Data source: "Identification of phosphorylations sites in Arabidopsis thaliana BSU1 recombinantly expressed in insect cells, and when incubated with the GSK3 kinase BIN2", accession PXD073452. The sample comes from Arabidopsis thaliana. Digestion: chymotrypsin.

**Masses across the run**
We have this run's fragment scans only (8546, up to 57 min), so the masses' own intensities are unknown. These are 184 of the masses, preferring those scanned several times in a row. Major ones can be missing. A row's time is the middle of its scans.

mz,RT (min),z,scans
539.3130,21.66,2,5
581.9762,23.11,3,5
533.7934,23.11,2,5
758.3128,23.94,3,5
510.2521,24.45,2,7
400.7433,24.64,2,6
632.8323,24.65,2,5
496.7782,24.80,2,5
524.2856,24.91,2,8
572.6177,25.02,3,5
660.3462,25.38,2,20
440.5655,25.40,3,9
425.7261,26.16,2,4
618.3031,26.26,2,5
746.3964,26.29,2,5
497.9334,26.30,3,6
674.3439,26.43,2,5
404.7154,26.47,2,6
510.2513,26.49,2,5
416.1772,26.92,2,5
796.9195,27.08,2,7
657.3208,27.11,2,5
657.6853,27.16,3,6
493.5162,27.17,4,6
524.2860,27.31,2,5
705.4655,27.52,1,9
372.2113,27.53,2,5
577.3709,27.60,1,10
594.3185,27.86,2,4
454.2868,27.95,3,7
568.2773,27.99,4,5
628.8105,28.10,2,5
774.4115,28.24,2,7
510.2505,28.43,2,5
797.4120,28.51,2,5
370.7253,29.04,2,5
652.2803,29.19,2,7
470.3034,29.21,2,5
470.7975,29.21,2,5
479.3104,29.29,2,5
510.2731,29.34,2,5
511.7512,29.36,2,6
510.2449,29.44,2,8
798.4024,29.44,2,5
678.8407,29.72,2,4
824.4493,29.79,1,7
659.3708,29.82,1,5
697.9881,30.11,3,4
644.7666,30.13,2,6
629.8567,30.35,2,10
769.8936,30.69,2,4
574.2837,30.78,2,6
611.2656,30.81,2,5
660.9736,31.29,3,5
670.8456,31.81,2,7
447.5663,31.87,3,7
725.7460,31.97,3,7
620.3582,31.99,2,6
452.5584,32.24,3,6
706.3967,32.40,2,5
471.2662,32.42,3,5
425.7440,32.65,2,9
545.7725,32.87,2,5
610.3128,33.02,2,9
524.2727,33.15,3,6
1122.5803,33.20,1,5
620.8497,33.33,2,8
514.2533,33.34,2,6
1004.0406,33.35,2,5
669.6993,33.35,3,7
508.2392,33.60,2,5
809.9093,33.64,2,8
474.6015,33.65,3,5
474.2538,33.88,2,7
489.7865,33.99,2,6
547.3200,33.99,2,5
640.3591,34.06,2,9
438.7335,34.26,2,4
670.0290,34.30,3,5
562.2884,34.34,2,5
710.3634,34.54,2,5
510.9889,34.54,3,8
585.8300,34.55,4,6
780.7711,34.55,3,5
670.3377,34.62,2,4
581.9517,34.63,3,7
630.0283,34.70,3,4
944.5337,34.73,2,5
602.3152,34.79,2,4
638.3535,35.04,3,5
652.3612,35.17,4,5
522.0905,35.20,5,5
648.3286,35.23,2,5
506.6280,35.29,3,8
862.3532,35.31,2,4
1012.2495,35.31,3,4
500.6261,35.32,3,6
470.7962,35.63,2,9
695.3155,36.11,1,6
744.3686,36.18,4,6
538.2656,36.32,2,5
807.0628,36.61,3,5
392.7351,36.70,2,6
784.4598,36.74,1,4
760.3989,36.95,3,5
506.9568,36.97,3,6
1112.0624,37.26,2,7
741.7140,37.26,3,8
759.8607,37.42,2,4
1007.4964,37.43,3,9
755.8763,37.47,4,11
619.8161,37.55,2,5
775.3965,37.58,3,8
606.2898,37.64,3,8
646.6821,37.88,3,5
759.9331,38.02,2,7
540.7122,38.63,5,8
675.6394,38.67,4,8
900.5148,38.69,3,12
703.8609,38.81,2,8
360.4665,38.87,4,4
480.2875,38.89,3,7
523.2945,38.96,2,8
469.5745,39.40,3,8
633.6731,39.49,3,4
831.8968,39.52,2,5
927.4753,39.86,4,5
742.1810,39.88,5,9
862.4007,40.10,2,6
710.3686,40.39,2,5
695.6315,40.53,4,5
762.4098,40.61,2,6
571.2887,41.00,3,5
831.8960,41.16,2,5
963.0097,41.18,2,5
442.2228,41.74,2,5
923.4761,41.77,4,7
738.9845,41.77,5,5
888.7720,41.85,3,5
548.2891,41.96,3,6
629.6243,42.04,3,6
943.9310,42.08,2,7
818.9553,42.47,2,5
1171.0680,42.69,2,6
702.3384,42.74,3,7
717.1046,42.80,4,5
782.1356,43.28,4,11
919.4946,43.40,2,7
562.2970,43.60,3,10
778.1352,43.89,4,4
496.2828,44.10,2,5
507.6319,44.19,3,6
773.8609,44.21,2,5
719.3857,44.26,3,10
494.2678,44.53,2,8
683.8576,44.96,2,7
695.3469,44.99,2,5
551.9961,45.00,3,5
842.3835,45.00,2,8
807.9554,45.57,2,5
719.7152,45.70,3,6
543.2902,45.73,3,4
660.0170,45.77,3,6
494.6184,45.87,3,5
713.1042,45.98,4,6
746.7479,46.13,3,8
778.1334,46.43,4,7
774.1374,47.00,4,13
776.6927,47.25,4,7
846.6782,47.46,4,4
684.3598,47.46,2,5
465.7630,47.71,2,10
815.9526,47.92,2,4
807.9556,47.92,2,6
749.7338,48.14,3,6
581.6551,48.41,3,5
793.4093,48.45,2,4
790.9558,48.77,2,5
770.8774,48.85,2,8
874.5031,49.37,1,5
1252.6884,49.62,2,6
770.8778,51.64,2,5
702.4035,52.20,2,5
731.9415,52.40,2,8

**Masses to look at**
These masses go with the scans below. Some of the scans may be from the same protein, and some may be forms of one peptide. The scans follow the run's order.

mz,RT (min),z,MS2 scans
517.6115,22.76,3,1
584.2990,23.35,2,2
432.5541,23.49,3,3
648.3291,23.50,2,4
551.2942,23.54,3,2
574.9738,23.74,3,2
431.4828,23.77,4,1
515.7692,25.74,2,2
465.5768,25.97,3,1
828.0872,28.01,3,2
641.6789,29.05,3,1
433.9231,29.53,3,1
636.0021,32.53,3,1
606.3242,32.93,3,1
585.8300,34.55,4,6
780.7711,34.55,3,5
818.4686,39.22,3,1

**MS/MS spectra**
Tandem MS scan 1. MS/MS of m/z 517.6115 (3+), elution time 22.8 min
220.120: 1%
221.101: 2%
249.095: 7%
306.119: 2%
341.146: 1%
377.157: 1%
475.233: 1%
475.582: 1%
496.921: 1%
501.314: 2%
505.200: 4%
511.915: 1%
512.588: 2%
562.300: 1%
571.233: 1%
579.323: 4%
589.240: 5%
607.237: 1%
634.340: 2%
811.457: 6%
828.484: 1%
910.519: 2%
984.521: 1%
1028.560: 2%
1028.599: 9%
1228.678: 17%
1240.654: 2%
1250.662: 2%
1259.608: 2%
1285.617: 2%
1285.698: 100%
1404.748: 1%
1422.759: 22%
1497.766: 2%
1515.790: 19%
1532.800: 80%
Putative peptide: QHGAETVGNRGGLVR
Posterior probability: 0.99
Fragment matches: 1285.698 is y13 | 1422.759 is y14 | 1228.678 is y12 | 1028.599 is y10 | 811.457 is y8-NH3 | 579.323 is y11 2+ | 501.314 is y5 | 910.519 is y9-NH3 | 306.119 is b3-NH3 | 377.157 is b4-NH3 | 828.484 is y8 | 1404.748 is y14-H2O

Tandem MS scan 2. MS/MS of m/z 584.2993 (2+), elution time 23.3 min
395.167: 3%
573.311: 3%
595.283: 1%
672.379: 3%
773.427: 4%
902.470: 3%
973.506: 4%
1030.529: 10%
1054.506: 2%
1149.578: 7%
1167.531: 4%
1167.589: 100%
Putative peptide: HGAETVGNRGGL
Posterior probability: 0.99
Fragment matches: 1167.589 is parent | 1030.529 is y11 | 773.427 is y8 | 973.506 is y10 | 573.311 is y6 | 902.470 is y9 | 395.167 is b4 | 672.379 is y7 | 595.283 is b6

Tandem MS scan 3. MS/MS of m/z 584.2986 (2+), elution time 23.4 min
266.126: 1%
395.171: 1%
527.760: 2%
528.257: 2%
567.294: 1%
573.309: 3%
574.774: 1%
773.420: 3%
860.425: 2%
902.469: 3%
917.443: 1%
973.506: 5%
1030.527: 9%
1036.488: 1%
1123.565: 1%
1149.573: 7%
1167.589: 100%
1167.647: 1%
Same precursor as scan 2 and at about the same time. Recurring here: scan 2's b4, y6, y8, y9, y10 and y11.
Putative peptide: HGAETVGNRGGL
Posterior probability: 0.99
Fragment matches: 1167.589 is parent | 1030.527 is y11 | 973.506 is y10 | 773.420 is y8 | 902.469 is y9 | 573.309 is y6 | 266.126 is b3 | 1036.488 is b11 | 395.171 is b4

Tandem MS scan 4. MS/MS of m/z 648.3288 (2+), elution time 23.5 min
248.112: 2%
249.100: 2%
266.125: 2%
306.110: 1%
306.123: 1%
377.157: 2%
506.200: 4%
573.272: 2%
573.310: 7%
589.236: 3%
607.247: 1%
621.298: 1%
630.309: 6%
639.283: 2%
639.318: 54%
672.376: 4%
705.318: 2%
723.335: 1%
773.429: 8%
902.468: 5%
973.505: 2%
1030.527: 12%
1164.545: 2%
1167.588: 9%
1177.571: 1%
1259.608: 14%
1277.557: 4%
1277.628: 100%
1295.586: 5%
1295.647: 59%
Against scan 2, this peptide measures about 128.06 Da heavier. The peaks in common include that scan's y6, y7, y8, y9, y10 and y11. Moved by the same mass: scan 2's b6 to 723.335 (b7 here).
Putative peptide: QHGAETVGNRGGL
Posterior probability: 0.99
Fragment matches: 1295.647 is parent | 639.318 is parent-H2O 2+ | 1030.527 is y11 | 1167.588 is y12 | 773.429 is y8 | 573.310 is y6 | 902.468 is y9 | 672.376 is y7 | 506.200 is b5-NH3 | 377.157 is b4-NH3 | 973.505 is y10 | 1164.545 is b12 | 705.318 is b7-H2O | 249.100 is b2-NH3 | 266.125 is b2 | 248.112 is b2-H2O | 306.123 is b3-NH3 | 723.335 is b7 | 607.247 is b6-NH3

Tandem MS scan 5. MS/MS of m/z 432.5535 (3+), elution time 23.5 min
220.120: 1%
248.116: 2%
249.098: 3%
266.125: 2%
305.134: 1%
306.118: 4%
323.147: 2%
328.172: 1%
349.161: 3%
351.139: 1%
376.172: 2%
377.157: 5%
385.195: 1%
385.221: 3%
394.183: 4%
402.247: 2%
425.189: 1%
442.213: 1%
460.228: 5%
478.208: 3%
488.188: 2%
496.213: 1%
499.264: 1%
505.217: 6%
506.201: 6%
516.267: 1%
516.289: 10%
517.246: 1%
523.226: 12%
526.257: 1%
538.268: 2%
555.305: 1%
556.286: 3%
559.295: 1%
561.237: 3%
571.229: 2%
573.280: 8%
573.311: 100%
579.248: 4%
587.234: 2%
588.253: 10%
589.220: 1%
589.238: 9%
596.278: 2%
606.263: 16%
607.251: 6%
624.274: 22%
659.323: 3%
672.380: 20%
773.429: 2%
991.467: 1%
The same neutral mass as scan 4, at another charge and at about the same time. Recurring here: that scan's b2, y6, y7 and y8.
Putative peptide: QHGAETVGNRGGL
Posterior probability: 0.99
Fragment matches: 573.311 is y6 | 624.274 is b6 | 672.380 is y7 | 606.263 is b6-H2O | 523.226 is b5 | 516.289 is y5 | 506.201 is b5-NH3 | 607.251 is b6-NH3 | 505.217 is b5-H2O | 377.157 is b4-NH3 | 394.183 is b4 | 306.118 is b3-NH3 | 249.098 is b2-NH3 | 556.286 is y6-NH3 | 385.221 is y4-NH3 | 773.429 is y8 | 266.125 is b2 | 596.278 is a6 | 323.147 is b3 | 402.247 is y4 | 248.116 is b2-H2O | 376.172 is b4-H2O | 328.172 is internal GNR | 499.264 is y5-NH3 | 517.246 is b10-NH3 2+ | 305.134 is b3-H2O | 385.195 is internal GNRG

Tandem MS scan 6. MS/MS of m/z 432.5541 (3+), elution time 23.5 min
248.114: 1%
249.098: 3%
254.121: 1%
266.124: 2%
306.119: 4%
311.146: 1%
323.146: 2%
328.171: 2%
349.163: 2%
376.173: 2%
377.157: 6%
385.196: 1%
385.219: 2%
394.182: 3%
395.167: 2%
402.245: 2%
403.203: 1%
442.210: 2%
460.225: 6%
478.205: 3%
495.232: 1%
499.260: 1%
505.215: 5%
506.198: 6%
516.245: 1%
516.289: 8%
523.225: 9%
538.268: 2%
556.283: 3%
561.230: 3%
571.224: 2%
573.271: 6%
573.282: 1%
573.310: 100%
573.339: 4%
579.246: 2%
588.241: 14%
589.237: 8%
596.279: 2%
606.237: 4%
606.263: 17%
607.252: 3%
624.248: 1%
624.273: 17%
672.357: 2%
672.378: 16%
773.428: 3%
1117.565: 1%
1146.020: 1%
Same precursor as scan 5 and at about the same time. The peaks in common include scan 5's b4, b5, b6, y4, y5, y6, y7 and y8.
Putative peptide: QHGAETVGNRGGL
Posterior probability: 0.99
Fragment matches: 573.310 is y6 | 624.273 is b6 | 606.263 is b6-H2O | 672.378 is y7 | 523.225 is b5 | 516.289 is y5 | 506.198 is b5-NH3 | 377.157 is b4-NH3 | 505.215 is b5-H2O | 306.119 is b3-NH3 | 394.182 is b4 | 249.098 is b2-NH3 | 607.252 is b6-NH3 | 773.428 is y8 | 556.283 is y6-NH3 | 266.124 is b2 | 596.279 is a6 | 385.219 is y4-NH3 | 376.173 is b4-H2O | 402.245 is y4 | 395.167 is internal HGAE | 328.171 is internal GNR | 323.146 is b3 | 248.114 is b2-H2O | 495.232 is a5 | 499.260 is y5-NH3 | 385.196 is internal GNRG

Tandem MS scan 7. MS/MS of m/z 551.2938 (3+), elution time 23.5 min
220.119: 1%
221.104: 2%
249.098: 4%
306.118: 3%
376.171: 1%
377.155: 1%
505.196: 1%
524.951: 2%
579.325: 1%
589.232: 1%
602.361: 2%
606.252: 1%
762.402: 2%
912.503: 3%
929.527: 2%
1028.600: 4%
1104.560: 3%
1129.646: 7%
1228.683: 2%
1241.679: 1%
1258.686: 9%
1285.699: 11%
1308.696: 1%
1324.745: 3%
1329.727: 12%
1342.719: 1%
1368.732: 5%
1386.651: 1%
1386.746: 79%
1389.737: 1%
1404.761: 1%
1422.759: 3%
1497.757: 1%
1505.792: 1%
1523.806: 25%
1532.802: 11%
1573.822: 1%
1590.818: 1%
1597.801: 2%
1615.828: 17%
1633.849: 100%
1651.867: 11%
Relative to scan 1, the neutral mass is about 101.05 Da heavier. Shifted by that mass: scan 1's y5 to 602.361 (y6 here), y8 to 929.527 (y9 here), y10 to 1129.646 (y11 here), y12 to 1329.727 (y13 here), y13 to 1386.746 (y14 here).
Putative peptide: QHGAETVGNRGGLVRT
Posterior probability: 0.99
Fragment matches: 1386.746 is y14 | 1523.806 is y15 | 1329.727 is y13 | 1651.867 is parent | 1532.802 is b15 | 1258.686 is y12 | 1129.646 is y11 | 1368.732 is y14-H2O | 1028.600 is y10 | 249.098 is b2-NH3 | 912.503 is y9-NH3 | 306.118 is b3-NH3 | 602.361 is y6 | 762.402 is y15 2+ | 929.527 is y9 | 1505.792 is y15-H2O | 376.171 is b4-H2O | 377.155 is b4-NH3

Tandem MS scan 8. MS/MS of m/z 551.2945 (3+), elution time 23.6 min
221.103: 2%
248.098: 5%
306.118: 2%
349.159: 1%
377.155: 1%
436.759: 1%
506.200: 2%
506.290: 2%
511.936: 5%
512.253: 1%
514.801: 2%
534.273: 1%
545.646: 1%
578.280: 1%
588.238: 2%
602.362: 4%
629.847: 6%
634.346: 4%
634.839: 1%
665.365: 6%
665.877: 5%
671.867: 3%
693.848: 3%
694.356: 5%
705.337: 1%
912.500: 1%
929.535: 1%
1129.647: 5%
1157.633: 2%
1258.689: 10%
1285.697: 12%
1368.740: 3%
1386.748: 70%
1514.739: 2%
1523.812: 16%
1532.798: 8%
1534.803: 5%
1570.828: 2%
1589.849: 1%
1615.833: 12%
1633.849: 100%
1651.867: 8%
Same precursor as scan 7 and at about the same time. Recurring here: that scan's b15, y6, y9, y11, y12, y14 and y15.
Putative peptide: QHGAETVGNRGGLVRT
Posterior probability: 0.99
Fragment matches: 1386.748 is y14 | 1523.812 is y15 | 1258.689 is y12 | 1532.798 is b15 | 1651.867 is parent | 665.365 is y13 2+ | 629.847 is y12 2+ | 1129.647 is y11 | 602.362 is y6 | 1368.740 is y14-H2O | 506.200 is b5-NH3 | 506.290 is y10-NH3 2+ | 306.118 is b3-NH3 | 514.801 is y10 2+ | 436.759 is y8 2+ | 929.535 is y9 | 377.155 is b4-NH3 | 912.500 is y9-NH3 | 705.337 is b7-H2O

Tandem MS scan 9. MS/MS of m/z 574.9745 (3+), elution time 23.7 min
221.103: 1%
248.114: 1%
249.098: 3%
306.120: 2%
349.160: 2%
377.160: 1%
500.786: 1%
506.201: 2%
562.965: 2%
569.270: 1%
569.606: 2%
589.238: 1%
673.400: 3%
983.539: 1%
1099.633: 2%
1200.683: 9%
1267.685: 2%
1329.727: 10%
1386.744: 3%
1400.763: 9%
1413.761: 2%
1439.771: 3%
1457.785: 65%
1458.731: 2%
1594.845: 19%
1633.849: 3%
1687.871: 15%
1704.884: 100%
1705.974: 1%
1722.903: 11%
Relative to scan 8, the neutral mass is about 71.04 Da heavier. Shifted by that mass: that scan's y6 to 673.400 (y7 here), y11 to 1200.683 (y12 here), y12 to 1329.727 (y13 here), y14 to 1457.785 (y15 here), y15 to 1594.845 (y16 here).
Putative peptide: QHGAETVGNRGGLVRTA
Posterior probability: 0.99
Fragment matches: 1457.785 is y15 | 1594.845 is y16 | 1722.903 is parent | 1329.727 is y13 | 1400.763 is y14 | 1200.683 is y12 | 1633.849 is b16 | 249.098 is b2-NH3 | 1439.771 is y15-H2O | 673.400 is y7 | 1099.633 is y11 | 506.201 is b5-NH3 | 306.120 is b3-NH3 | 983.539 is y10-NH3 | 377.160 is b4-NH3 | 500.786 is y10 2+ | 248.114 is b2-H2O

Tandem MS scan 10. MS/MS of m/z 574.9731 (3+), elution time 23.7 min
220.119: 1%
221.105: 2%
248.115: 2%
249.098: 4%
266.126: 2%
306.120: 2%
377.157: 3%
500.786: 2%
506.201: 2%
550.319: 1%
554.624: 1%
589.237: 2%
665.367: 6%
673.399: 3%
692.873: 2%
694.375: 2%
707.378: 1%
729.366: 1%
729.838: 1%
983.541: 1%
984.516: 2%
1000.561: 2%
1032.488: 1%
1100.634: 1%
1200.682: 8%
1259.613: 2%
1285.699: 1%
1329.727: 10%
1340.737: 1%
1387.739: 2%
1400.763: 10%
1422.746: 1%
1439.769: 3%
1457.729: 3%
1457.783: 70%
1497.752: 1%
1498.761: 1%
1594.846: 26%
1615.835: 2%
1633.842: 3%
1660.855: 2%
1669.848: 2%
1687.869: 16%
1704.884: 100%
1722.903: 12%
The same precursor as scan 9 and at about the same time. Recurring here: scan 9's b16, y7, y10 2+, y12, y13, y14, y15 and y16.
Putative peptide: QHGAETVGNRGGLVRTA
Posterior probability: 0.99
Fragment matches: 1457.783 is y15 | 1594.846 is y16 | 1722.903 is parent | 1400.763 is y14 | 1329.727 is y13 | 1200.682 is y12 | 665.367 is y13 2+ | 249.098 is b2-NH3 | 1439.769 is y15-H2O | 673.399 is y7 | 1633.842 is b16 | 377.157 is b4-NH3 | 500.786 is y10 2+ | 506.201 is b5-NH3 | 1000.561 is y10 | 306.120 is b3-NH3 | 248.115 is b2-H2O | 1259.613 is b13-H2O | 1615.835 is b16-H2O | 266.126 is b2 | 983.541 is y10-NH3 | 550.319 is y11 2+ | 1032.488 is b10-H2O

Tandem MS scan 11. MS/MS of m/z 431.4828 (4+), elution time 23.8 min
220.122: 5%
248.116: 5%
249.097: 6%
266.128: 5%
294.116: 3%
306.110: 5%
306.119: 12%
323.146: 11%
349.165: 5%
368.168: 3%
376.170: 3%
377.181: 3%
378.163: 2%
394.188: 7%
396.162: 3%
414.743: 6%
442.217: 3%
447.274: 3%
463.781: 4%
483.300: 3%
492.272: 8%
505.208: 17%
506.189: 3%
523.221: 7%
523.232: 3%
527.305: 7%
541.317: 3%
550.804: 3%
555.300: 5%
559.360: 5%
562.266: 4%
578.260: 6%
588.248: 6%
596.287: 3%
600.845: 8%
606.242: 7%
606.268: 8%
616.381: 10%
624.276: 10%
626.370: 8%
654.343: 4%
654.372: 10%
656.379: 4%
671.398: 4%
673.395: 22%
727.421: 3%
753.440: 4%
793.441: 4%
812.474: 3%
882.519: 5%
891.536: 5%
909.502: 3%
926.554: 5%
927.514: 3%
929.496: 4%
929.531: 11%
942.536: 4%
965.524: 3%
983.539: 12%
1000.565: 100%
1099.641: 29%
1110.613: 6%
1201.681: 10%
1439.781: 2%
Same neutral mass as scan 10, in a different charge state and at about the same time. Recurring here: that scan's b2, y7 and y10.
Putative peptide: QHGAETVGNRGGLVRTA
Posterior probability: 0.99
Fragment matches: 1000.565 is y10 | 1099.641 is y11 | 673.395 is y7 | 505.208 is b5-H2O | 983.539 is y10-NH3 | 306.119 is b3-NH3 | 323.146 is b3 | 616.381 is y6 | 624.276 is b6 | 492.272 is y10-NH3 2+ | 606.268 is b6-H2O | 600.845 is y12 2+ | 523.221 is b5 | 394.188 is b4 | 249.097 is b2-NH3 | 266.128 is b2 | 248.116 is b2-H2O | 559.360 is y5 | 656.379 is y7-NH3 | 541.317 is y11-H2O 2+ | 376.170 is b4-H2O | 812.474 is y8-NH3 | 506.189 is b5-NH3 | 1439.781 is y15-H2O

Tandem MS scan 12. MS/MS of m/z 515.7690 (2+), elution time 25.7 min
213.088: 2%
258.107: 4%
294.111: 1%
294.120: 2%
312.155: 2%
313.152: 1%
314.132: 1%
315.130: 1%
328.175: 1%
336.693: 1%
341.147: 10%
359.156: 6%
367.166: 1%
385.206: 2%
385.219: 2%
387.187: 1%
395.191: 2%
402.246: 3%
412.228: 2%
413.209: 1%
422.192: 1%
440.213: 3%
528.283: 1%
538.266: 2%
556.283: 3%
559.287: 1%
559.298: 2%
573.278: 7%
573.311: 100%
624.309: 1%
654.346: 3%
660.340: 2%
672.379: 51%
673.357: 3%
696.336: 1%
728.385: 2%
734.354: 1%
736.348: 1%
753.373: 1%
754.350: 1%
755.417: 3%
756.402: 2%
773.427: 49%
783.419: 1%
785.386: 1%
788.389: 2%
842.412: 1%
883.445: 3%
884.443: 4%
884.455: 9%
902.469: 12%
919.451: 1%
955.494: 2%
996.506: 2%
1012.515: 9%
Compared with scan 3, the neutral mass is about 137.06 Da lighter. Recurring here: that scan's y6, y8 and y9. Moved by the same mass: that scan's b4 to 258.107 (b3 here).
Putative peptide: GAETVGNRGGL
Posterior probability: 0.99
Fragment matches: 573.311 is y6 | 672.379 is y7 | 773.427 is y8 | 902.469 is y9 | 341.147 is b4-H2O | 884.455 is y9-H2O | 359.156 is b4 | 258.107 is b3 | 556.283 is y6-NH3 | 440.213 is b5-H2O | 755.417 is y8-H2O | 402.246 is y4 | 955.494 is y10-H2O | 756.402 is y8-NH3 | 385.219 is y4-NH3 | 328.175 is internal GNR | 785.386 is b8 | 842.412 is b9 | 336.693 is y7 2+ | 387.187 is internal ETVG

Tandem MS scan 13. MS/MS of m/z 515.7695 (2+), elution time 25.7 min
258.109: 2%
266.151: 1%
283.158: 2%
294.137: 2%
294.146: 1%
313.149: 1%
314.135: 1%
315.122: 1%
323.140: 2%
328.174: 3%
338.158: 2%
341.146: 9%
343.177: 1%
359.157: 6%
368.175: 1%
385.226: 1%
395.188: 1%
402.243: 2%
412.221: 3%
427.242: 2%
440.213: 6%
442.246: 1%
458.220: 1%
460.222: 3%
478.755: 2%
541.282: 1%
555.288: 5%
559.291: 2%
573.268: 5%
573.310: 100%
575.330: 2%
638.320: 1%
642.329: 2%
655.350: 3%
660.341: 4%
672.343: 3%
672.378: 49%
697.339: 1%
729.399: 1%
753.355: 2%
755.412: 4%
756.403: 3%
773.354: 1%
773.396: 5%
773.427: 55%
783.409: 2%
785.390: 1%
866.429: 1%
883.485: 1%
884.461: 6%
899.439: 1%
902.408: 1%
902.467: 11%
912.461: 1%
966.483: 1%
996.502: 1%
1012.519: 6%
Same precursor as scan 12 and at about the same time. Recurring here: scan 12's b3, b4, b8, y4, y6, y7, y8 and y9.
Putative peptide: GAETVGNRGGL
Posterior probability: 0.99
Fragment matches: 573.310 is y6 | 773.427 is y8 | 672.378 is y7 | 902.467 is y9 | 341.146 is b4-H2O | 440.213 is b5-H2O | 884.461 is y9-H2O | 359.157 is b4 | 755.412 is y8-H2O | 328.174 is internal GNR | 756.403 is y8-NH3 | 655.350 is y7-NH3 | 258.109 is b3 | 402.243 is y4 | 427.242 is internal VGNR | 899.439 is b10 | 785.390 is b8 | 458.220 is b5

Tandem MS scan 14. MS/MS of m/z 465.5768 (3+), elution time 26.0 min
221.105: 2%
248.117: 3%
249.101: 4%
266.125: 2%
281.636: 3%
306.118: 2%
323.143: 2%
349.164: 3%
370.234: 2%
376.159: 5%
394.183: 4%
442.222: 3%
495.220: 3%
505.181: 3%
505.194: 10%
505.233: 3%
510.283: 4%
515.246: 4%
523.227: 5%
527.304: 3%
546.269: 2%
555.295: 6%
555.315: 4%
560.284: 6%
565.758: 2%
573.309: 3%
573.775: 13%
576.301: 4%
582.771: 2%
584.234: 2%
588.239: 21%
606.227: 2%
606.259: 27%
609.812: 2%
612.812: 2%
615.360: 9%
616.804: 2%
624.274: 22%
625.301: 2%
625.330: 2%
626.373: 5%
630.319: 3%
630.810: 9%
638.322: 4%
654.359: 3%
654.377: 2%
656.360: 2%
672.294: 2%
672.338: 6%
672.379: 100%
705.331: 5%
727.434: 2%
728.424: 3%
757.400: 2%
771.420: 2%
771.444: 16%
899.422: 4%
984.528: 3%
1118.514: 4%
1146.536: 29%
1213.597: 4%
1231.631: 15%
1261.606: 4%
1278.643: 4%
Against scan 4, this peptide measures about 99.07 Da heavier. The peaks in common include scan 4's b2. Moved by the same mass: that scan's y6 to 672.379 (y7 here), y7 to 771.444 (y8 here).
Putative peptide: QHGAETVGNRGGLV
Posterior probability: 0.99
Fragment matches: 672.379 is y7 | 1146.536 is b12-H2O | 606.259 is b6-H2O | 624.274 is b6 | 771.444 is y8 | 573.775 is b12-H2O 2+ | 630.810 is b13-NH3 2+ | 615.360 is y6 | 705.331 is b7-H2O | 523.227 is b5 | 394.183 is b4 | 249.101 is b2-NH3 | 630.319 is b13-H2O 2+ | 248.117 is b2-H2O | 266.125 is b2 | 323.143 is b3 | 306.118 is b3-NH3 | 582.771 is b12 2+

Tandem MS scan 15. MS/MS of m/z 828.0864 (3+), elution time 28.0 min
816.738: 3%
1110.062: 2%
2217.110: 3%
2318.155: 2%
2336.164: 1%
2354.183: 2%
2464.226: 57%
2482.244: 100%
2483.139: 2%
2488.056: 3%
Putative peptide: QHGAETVGNRGGLVRTASLDQSTQ
Posterior probability: 0.60
Fragment matches: 2482.244 is parent | 2217.110 is y22 | 2354.183 is y23 | 2318.155 is b23-H2O | 2336.164 is b23

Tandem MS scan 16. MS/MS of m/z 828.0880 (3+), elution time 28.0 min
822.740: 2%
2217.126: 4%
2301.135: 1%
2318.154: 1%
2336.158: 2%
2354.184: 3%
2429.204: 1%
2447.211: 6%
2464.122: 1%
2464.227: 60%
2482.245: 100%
Putative peptide: QHGAETVGNRGGLVRTASLDQSTQ
Posterior probability: 0.60
Fragment matches: 2482.245 is parent | 2217.126 is y22 | 2354.184 is y23 | 2336.158 is b23 | 2318.154 is b23-H2O

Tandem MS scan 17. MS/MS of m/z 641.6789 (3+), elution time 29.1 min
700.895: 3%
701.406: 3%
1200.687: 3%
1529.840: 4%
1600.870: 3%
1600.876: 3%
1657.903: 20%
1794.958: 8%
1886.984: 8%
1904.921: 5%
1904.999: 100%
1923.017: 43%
Against scan 9, the neutral mass is about 200.11 Da heavier. Moved by the same mass: scan 9's y13 to 1529.840 (y15 here), y14 to 1600.876 (y16 here), y15 to 1657.903 (y17 here), y16 to 1794.958 (y18 here).
Putative peptide: QHGAETVGNRGGLVRTASL
Posterior probability: 0.90
Fragment matches: 1923.017 is parent | 1657.903 is y17 | 1794.958 is y18 | 1529.840 is y15 | 1600.876 is y16 | 1200.687 is y12 | 700.895 is y14 2+

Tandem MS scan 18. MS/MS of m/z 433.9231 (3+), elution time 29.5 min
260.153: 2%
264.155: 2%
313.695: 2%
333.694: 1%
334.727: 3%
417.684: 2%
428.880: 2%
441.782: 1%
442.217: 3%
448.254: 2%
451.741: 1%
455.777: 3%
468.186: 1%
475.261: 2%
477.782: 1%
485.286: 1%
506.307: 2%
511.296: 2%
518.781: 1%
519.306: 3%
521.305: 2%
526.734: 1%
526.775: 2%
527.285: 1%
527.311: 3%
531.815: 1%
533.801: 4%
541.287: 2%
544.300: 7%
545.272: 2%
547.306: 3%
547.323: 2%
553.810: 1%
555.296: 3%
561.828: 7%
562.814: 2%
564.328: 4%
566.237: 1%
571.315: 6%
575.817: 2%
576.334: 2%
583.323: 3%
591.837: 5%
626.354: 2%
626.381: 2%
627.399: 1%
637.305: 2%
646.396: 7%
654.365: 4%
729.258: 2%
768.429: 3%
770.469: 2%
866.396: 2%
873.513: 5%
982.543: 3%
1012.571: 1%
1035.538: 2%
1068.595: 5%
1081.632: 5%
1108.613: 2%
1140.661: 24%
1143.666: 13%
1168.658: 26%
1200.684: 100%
Putative peptide: VGNRGGLVRTASL
Posterior probability: 0.99
Fragment matches: 1200.684 is y12 | 1168.658 is b12 | 1140.661 is a12 | 1143.666 is y11 | 646.396 is y6 | 1081.632 is b11 | 591.837 is y12-H2O 2+ | 873.513 is y9 | 654.365 is b7 | 575.817 is b12-H2O 2+ | 547.323 is y5 | 541.287 is b6 | 626.381 is a7 | 506.307 is y10-H2O 2+

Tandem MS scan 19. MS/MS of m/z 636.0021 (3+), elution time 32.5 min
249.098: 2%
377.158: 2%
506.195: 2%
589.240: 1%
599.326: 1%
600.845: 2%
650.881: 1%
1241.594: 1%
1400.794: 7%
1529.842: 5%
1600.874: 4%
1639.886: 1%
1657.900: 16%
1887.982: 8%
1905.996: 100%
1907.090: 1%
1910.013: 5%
Compared with scan 17, the neutral mass is about 17.03 Da lighter. Recurring here: that scan's y15, y16 and y17.
Putative peptide: [Gln->pyro-Glu]-QHGAETVGNRGGLVRTASL
Posterior probability: 0.90
Fragment matches: 1905.996 is parent | 1657.900 is y17 | 1400.794 is y14 | 1529.842 is y15 | 1600.874 is y16 | 600.845 is y12 2+ | 506.195 is b5 | 377.158 is b4 | 249.098 is b2 | 1639.886 is y17-H2O | 589.240 is b6-H2O

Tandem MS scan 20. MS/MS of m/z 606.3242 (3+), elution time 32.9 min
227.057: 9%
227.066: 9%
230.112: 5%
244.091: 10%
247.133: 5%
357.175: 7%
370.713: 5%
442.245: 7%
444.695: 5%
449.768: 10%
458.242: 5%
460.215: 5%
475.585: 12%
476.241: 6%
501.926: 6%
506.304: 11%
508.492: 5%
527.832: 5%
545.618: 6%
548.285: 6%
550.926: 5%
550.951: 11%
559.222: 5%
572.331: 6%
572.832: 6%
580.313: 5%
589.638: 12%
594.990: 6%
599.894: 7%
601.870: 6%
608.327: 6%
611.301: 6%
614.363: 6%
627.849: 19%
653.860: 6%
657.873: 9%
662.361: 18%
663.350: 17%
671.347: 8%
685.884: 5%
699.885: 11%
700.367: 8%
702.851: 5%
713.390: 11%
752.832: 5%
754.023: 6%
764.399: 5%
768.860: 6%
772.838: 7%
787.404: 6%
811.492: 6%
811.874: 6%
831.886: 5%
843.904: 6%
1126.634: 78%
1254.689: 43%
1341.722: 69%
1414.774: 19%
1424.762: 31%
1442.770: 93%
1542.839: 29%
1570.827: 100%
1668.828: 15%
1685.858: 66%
Putative peptide: RGGLVRTASLDQSTQDL
Posterior probability: 0.99
Fragment matches: 1570.827 is b15 | 1442.770 is b14 | 1126.634 is b11 | 1341.722 is b13 | 1685.858 is b16 | 1254.689 is b12 | 1424.762 is b14-H2O | 1542.839 is a15 | 1414.774 is a14 | 627.849 is b12 2+ | 662.361 is b13-H2O 2+ | 1668.828 is b16-NH3 | 506.304 is b10 2+ | 244.091 is internal DQ | 449.768 is b9 2+ | 357.175 is y3-H2O | 811.492 is b8 | 476.241 is y4 | 230.112 is internal TQ

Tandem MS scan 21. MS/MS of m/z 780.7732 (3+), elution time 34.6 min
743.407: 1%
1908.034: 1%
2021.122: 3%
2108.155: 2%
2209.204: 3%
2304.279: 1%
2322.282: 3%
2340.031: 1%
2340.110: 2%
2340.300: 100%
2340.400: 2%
Putative peptide: VRTASLDQSTQDLHKKVISTL
Posterior probability: 0.90
Fragment matches: 2340.300 is parent | 2021.122 is b18 | 2209.204 is b20 | 2108.155 is b19 | 1908.034 is b17 | 743.407 is b7

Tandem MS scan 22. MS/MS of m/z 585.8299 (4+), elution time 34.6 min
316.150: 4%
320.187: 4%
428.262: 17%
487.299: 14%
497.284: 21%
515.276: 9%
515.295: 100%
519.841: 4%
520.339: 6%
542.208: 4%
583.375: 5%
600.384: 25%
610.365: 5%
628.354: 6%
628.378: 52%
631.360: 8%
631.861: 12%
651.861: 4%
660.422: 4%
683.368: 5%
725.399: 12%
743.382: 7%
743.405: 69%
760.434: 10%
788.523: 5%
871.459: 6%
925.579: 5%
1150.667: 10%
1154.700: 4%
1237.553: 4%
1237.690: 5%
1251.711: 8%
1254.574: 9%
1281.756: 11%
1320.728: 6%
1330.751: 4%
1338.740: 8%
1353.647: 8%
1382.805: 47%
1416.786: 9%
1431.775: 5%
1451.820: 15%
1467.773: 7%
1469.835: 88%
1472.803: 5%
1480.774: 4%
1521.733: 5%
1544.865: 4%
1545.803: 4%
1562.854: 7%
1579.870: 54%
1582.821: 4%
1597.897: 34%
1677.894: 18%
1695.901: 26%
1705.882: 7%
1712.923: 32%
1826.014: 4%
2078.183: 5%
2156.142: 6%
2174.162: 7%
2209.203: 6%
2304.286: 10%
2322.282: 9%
Putative peptide: VRTASLDQSTQDLHKKVISTL
Posterior probability: 0.99
Fragment matches: 515.295 is b5 | 1469.835 is y13 | 743.405 is b7 | 1579.870 is y14-H2O | 628.378 is b6 | 1382.805 is y12 | 1597.897 is y14 | 1712.923 is y15 | 1695.901 is y15-NH3 | 600.384 is a6 | 497.284 is b5-H2O | 428.262 is b4 | 1451.820 is y13-H2O | 487.299 is a5 | 725.399 is b7-H2O | 1281.756 is y11 | 871.459 is b8 | 2209.203 is b20 | 788.523 is y7 | 610.365 is b6-H2O | 925.579 is y8 | 320.187 is y3 | 316.150 is internal SLD | 1826.014 is y16 | 519.841 is y9 2+

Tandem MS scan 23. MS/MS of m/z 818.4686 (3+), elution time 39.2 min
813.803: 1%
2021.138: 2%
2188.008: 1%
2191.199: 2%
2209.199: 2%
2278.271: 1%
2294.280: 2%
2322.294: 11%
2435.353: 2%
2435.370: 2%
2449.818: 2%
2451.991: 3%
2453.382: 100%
Putative peptide: VRTASLDQSTQDLHKKVISTLL
Posterior probability: 0.40
Fragment matches: 2453.382 is parent | 2322.294 is b21 | 2294.280 is a21 | 2021.138 is b18 | 2209.199 is b20 | 2191.199 is b20-H2O

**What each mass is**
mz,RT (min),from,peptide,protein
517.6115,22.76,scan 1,QHGAETVGNRGGLVR,BSU1
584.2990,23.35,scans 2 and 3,HGAETVGNRGGL,BSU1
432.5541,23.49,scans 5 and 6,QHGAETVGNRGGL,BSU1
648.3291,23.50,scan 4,QHGAETVGNRGGL,BSU1
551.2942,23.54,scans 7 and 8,QHGAETVGNRGGLVRT,BSU1
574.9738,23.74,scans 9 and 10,QHGAETVGNRGGLVRTA,BSU1
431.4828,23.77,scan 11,QHGAETVGNRGGLVRTA,BSU1
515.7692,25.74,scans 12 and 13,GAETVGNRGGL,BSU1
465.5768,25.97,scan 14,QHGAETVGNRGGLV,BSU1
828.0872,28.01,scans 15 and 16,QHGAETVGNRGGLVRTASLDQSTQ (uncertain),"BSU1, if the peptide is right"
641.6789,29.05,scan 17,QHGAETVGNRGGLVRTASL,BSU1
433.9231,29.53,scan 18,VGNRGGLVRTASL,BSU1
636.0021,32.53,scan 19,[Gln->pyro-Glu]-QHGAETVGNRGGLVRTASL,BSU1
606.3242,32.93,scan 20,RGGLVRTASLDQSTQDL,BSU1
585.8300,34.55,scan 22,VRTASLDQSTQDLHKKVISTL,BSU1
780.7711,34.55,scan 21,VRTASLDQSTQDLHKKVISTL,BSU1
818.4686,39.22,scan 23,VRTASLDQSTQDLHKKVISTLL (only a guess),"BSU1, if the peptide is right"

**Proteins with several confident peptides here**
- Scans 1, 2, 3, 4, 5, 6, 7, 8, 9, 10, 11, 12, 13, 14, 17, 18, 19, 20, 21 and 22: 11 peptides of Serine/threonine-protein phosphatase BSU1 (BSU1, Q9LR78). These scans cover residues 427-460 of its 793 residues. Scans 15, 16 and 23 may belong here too.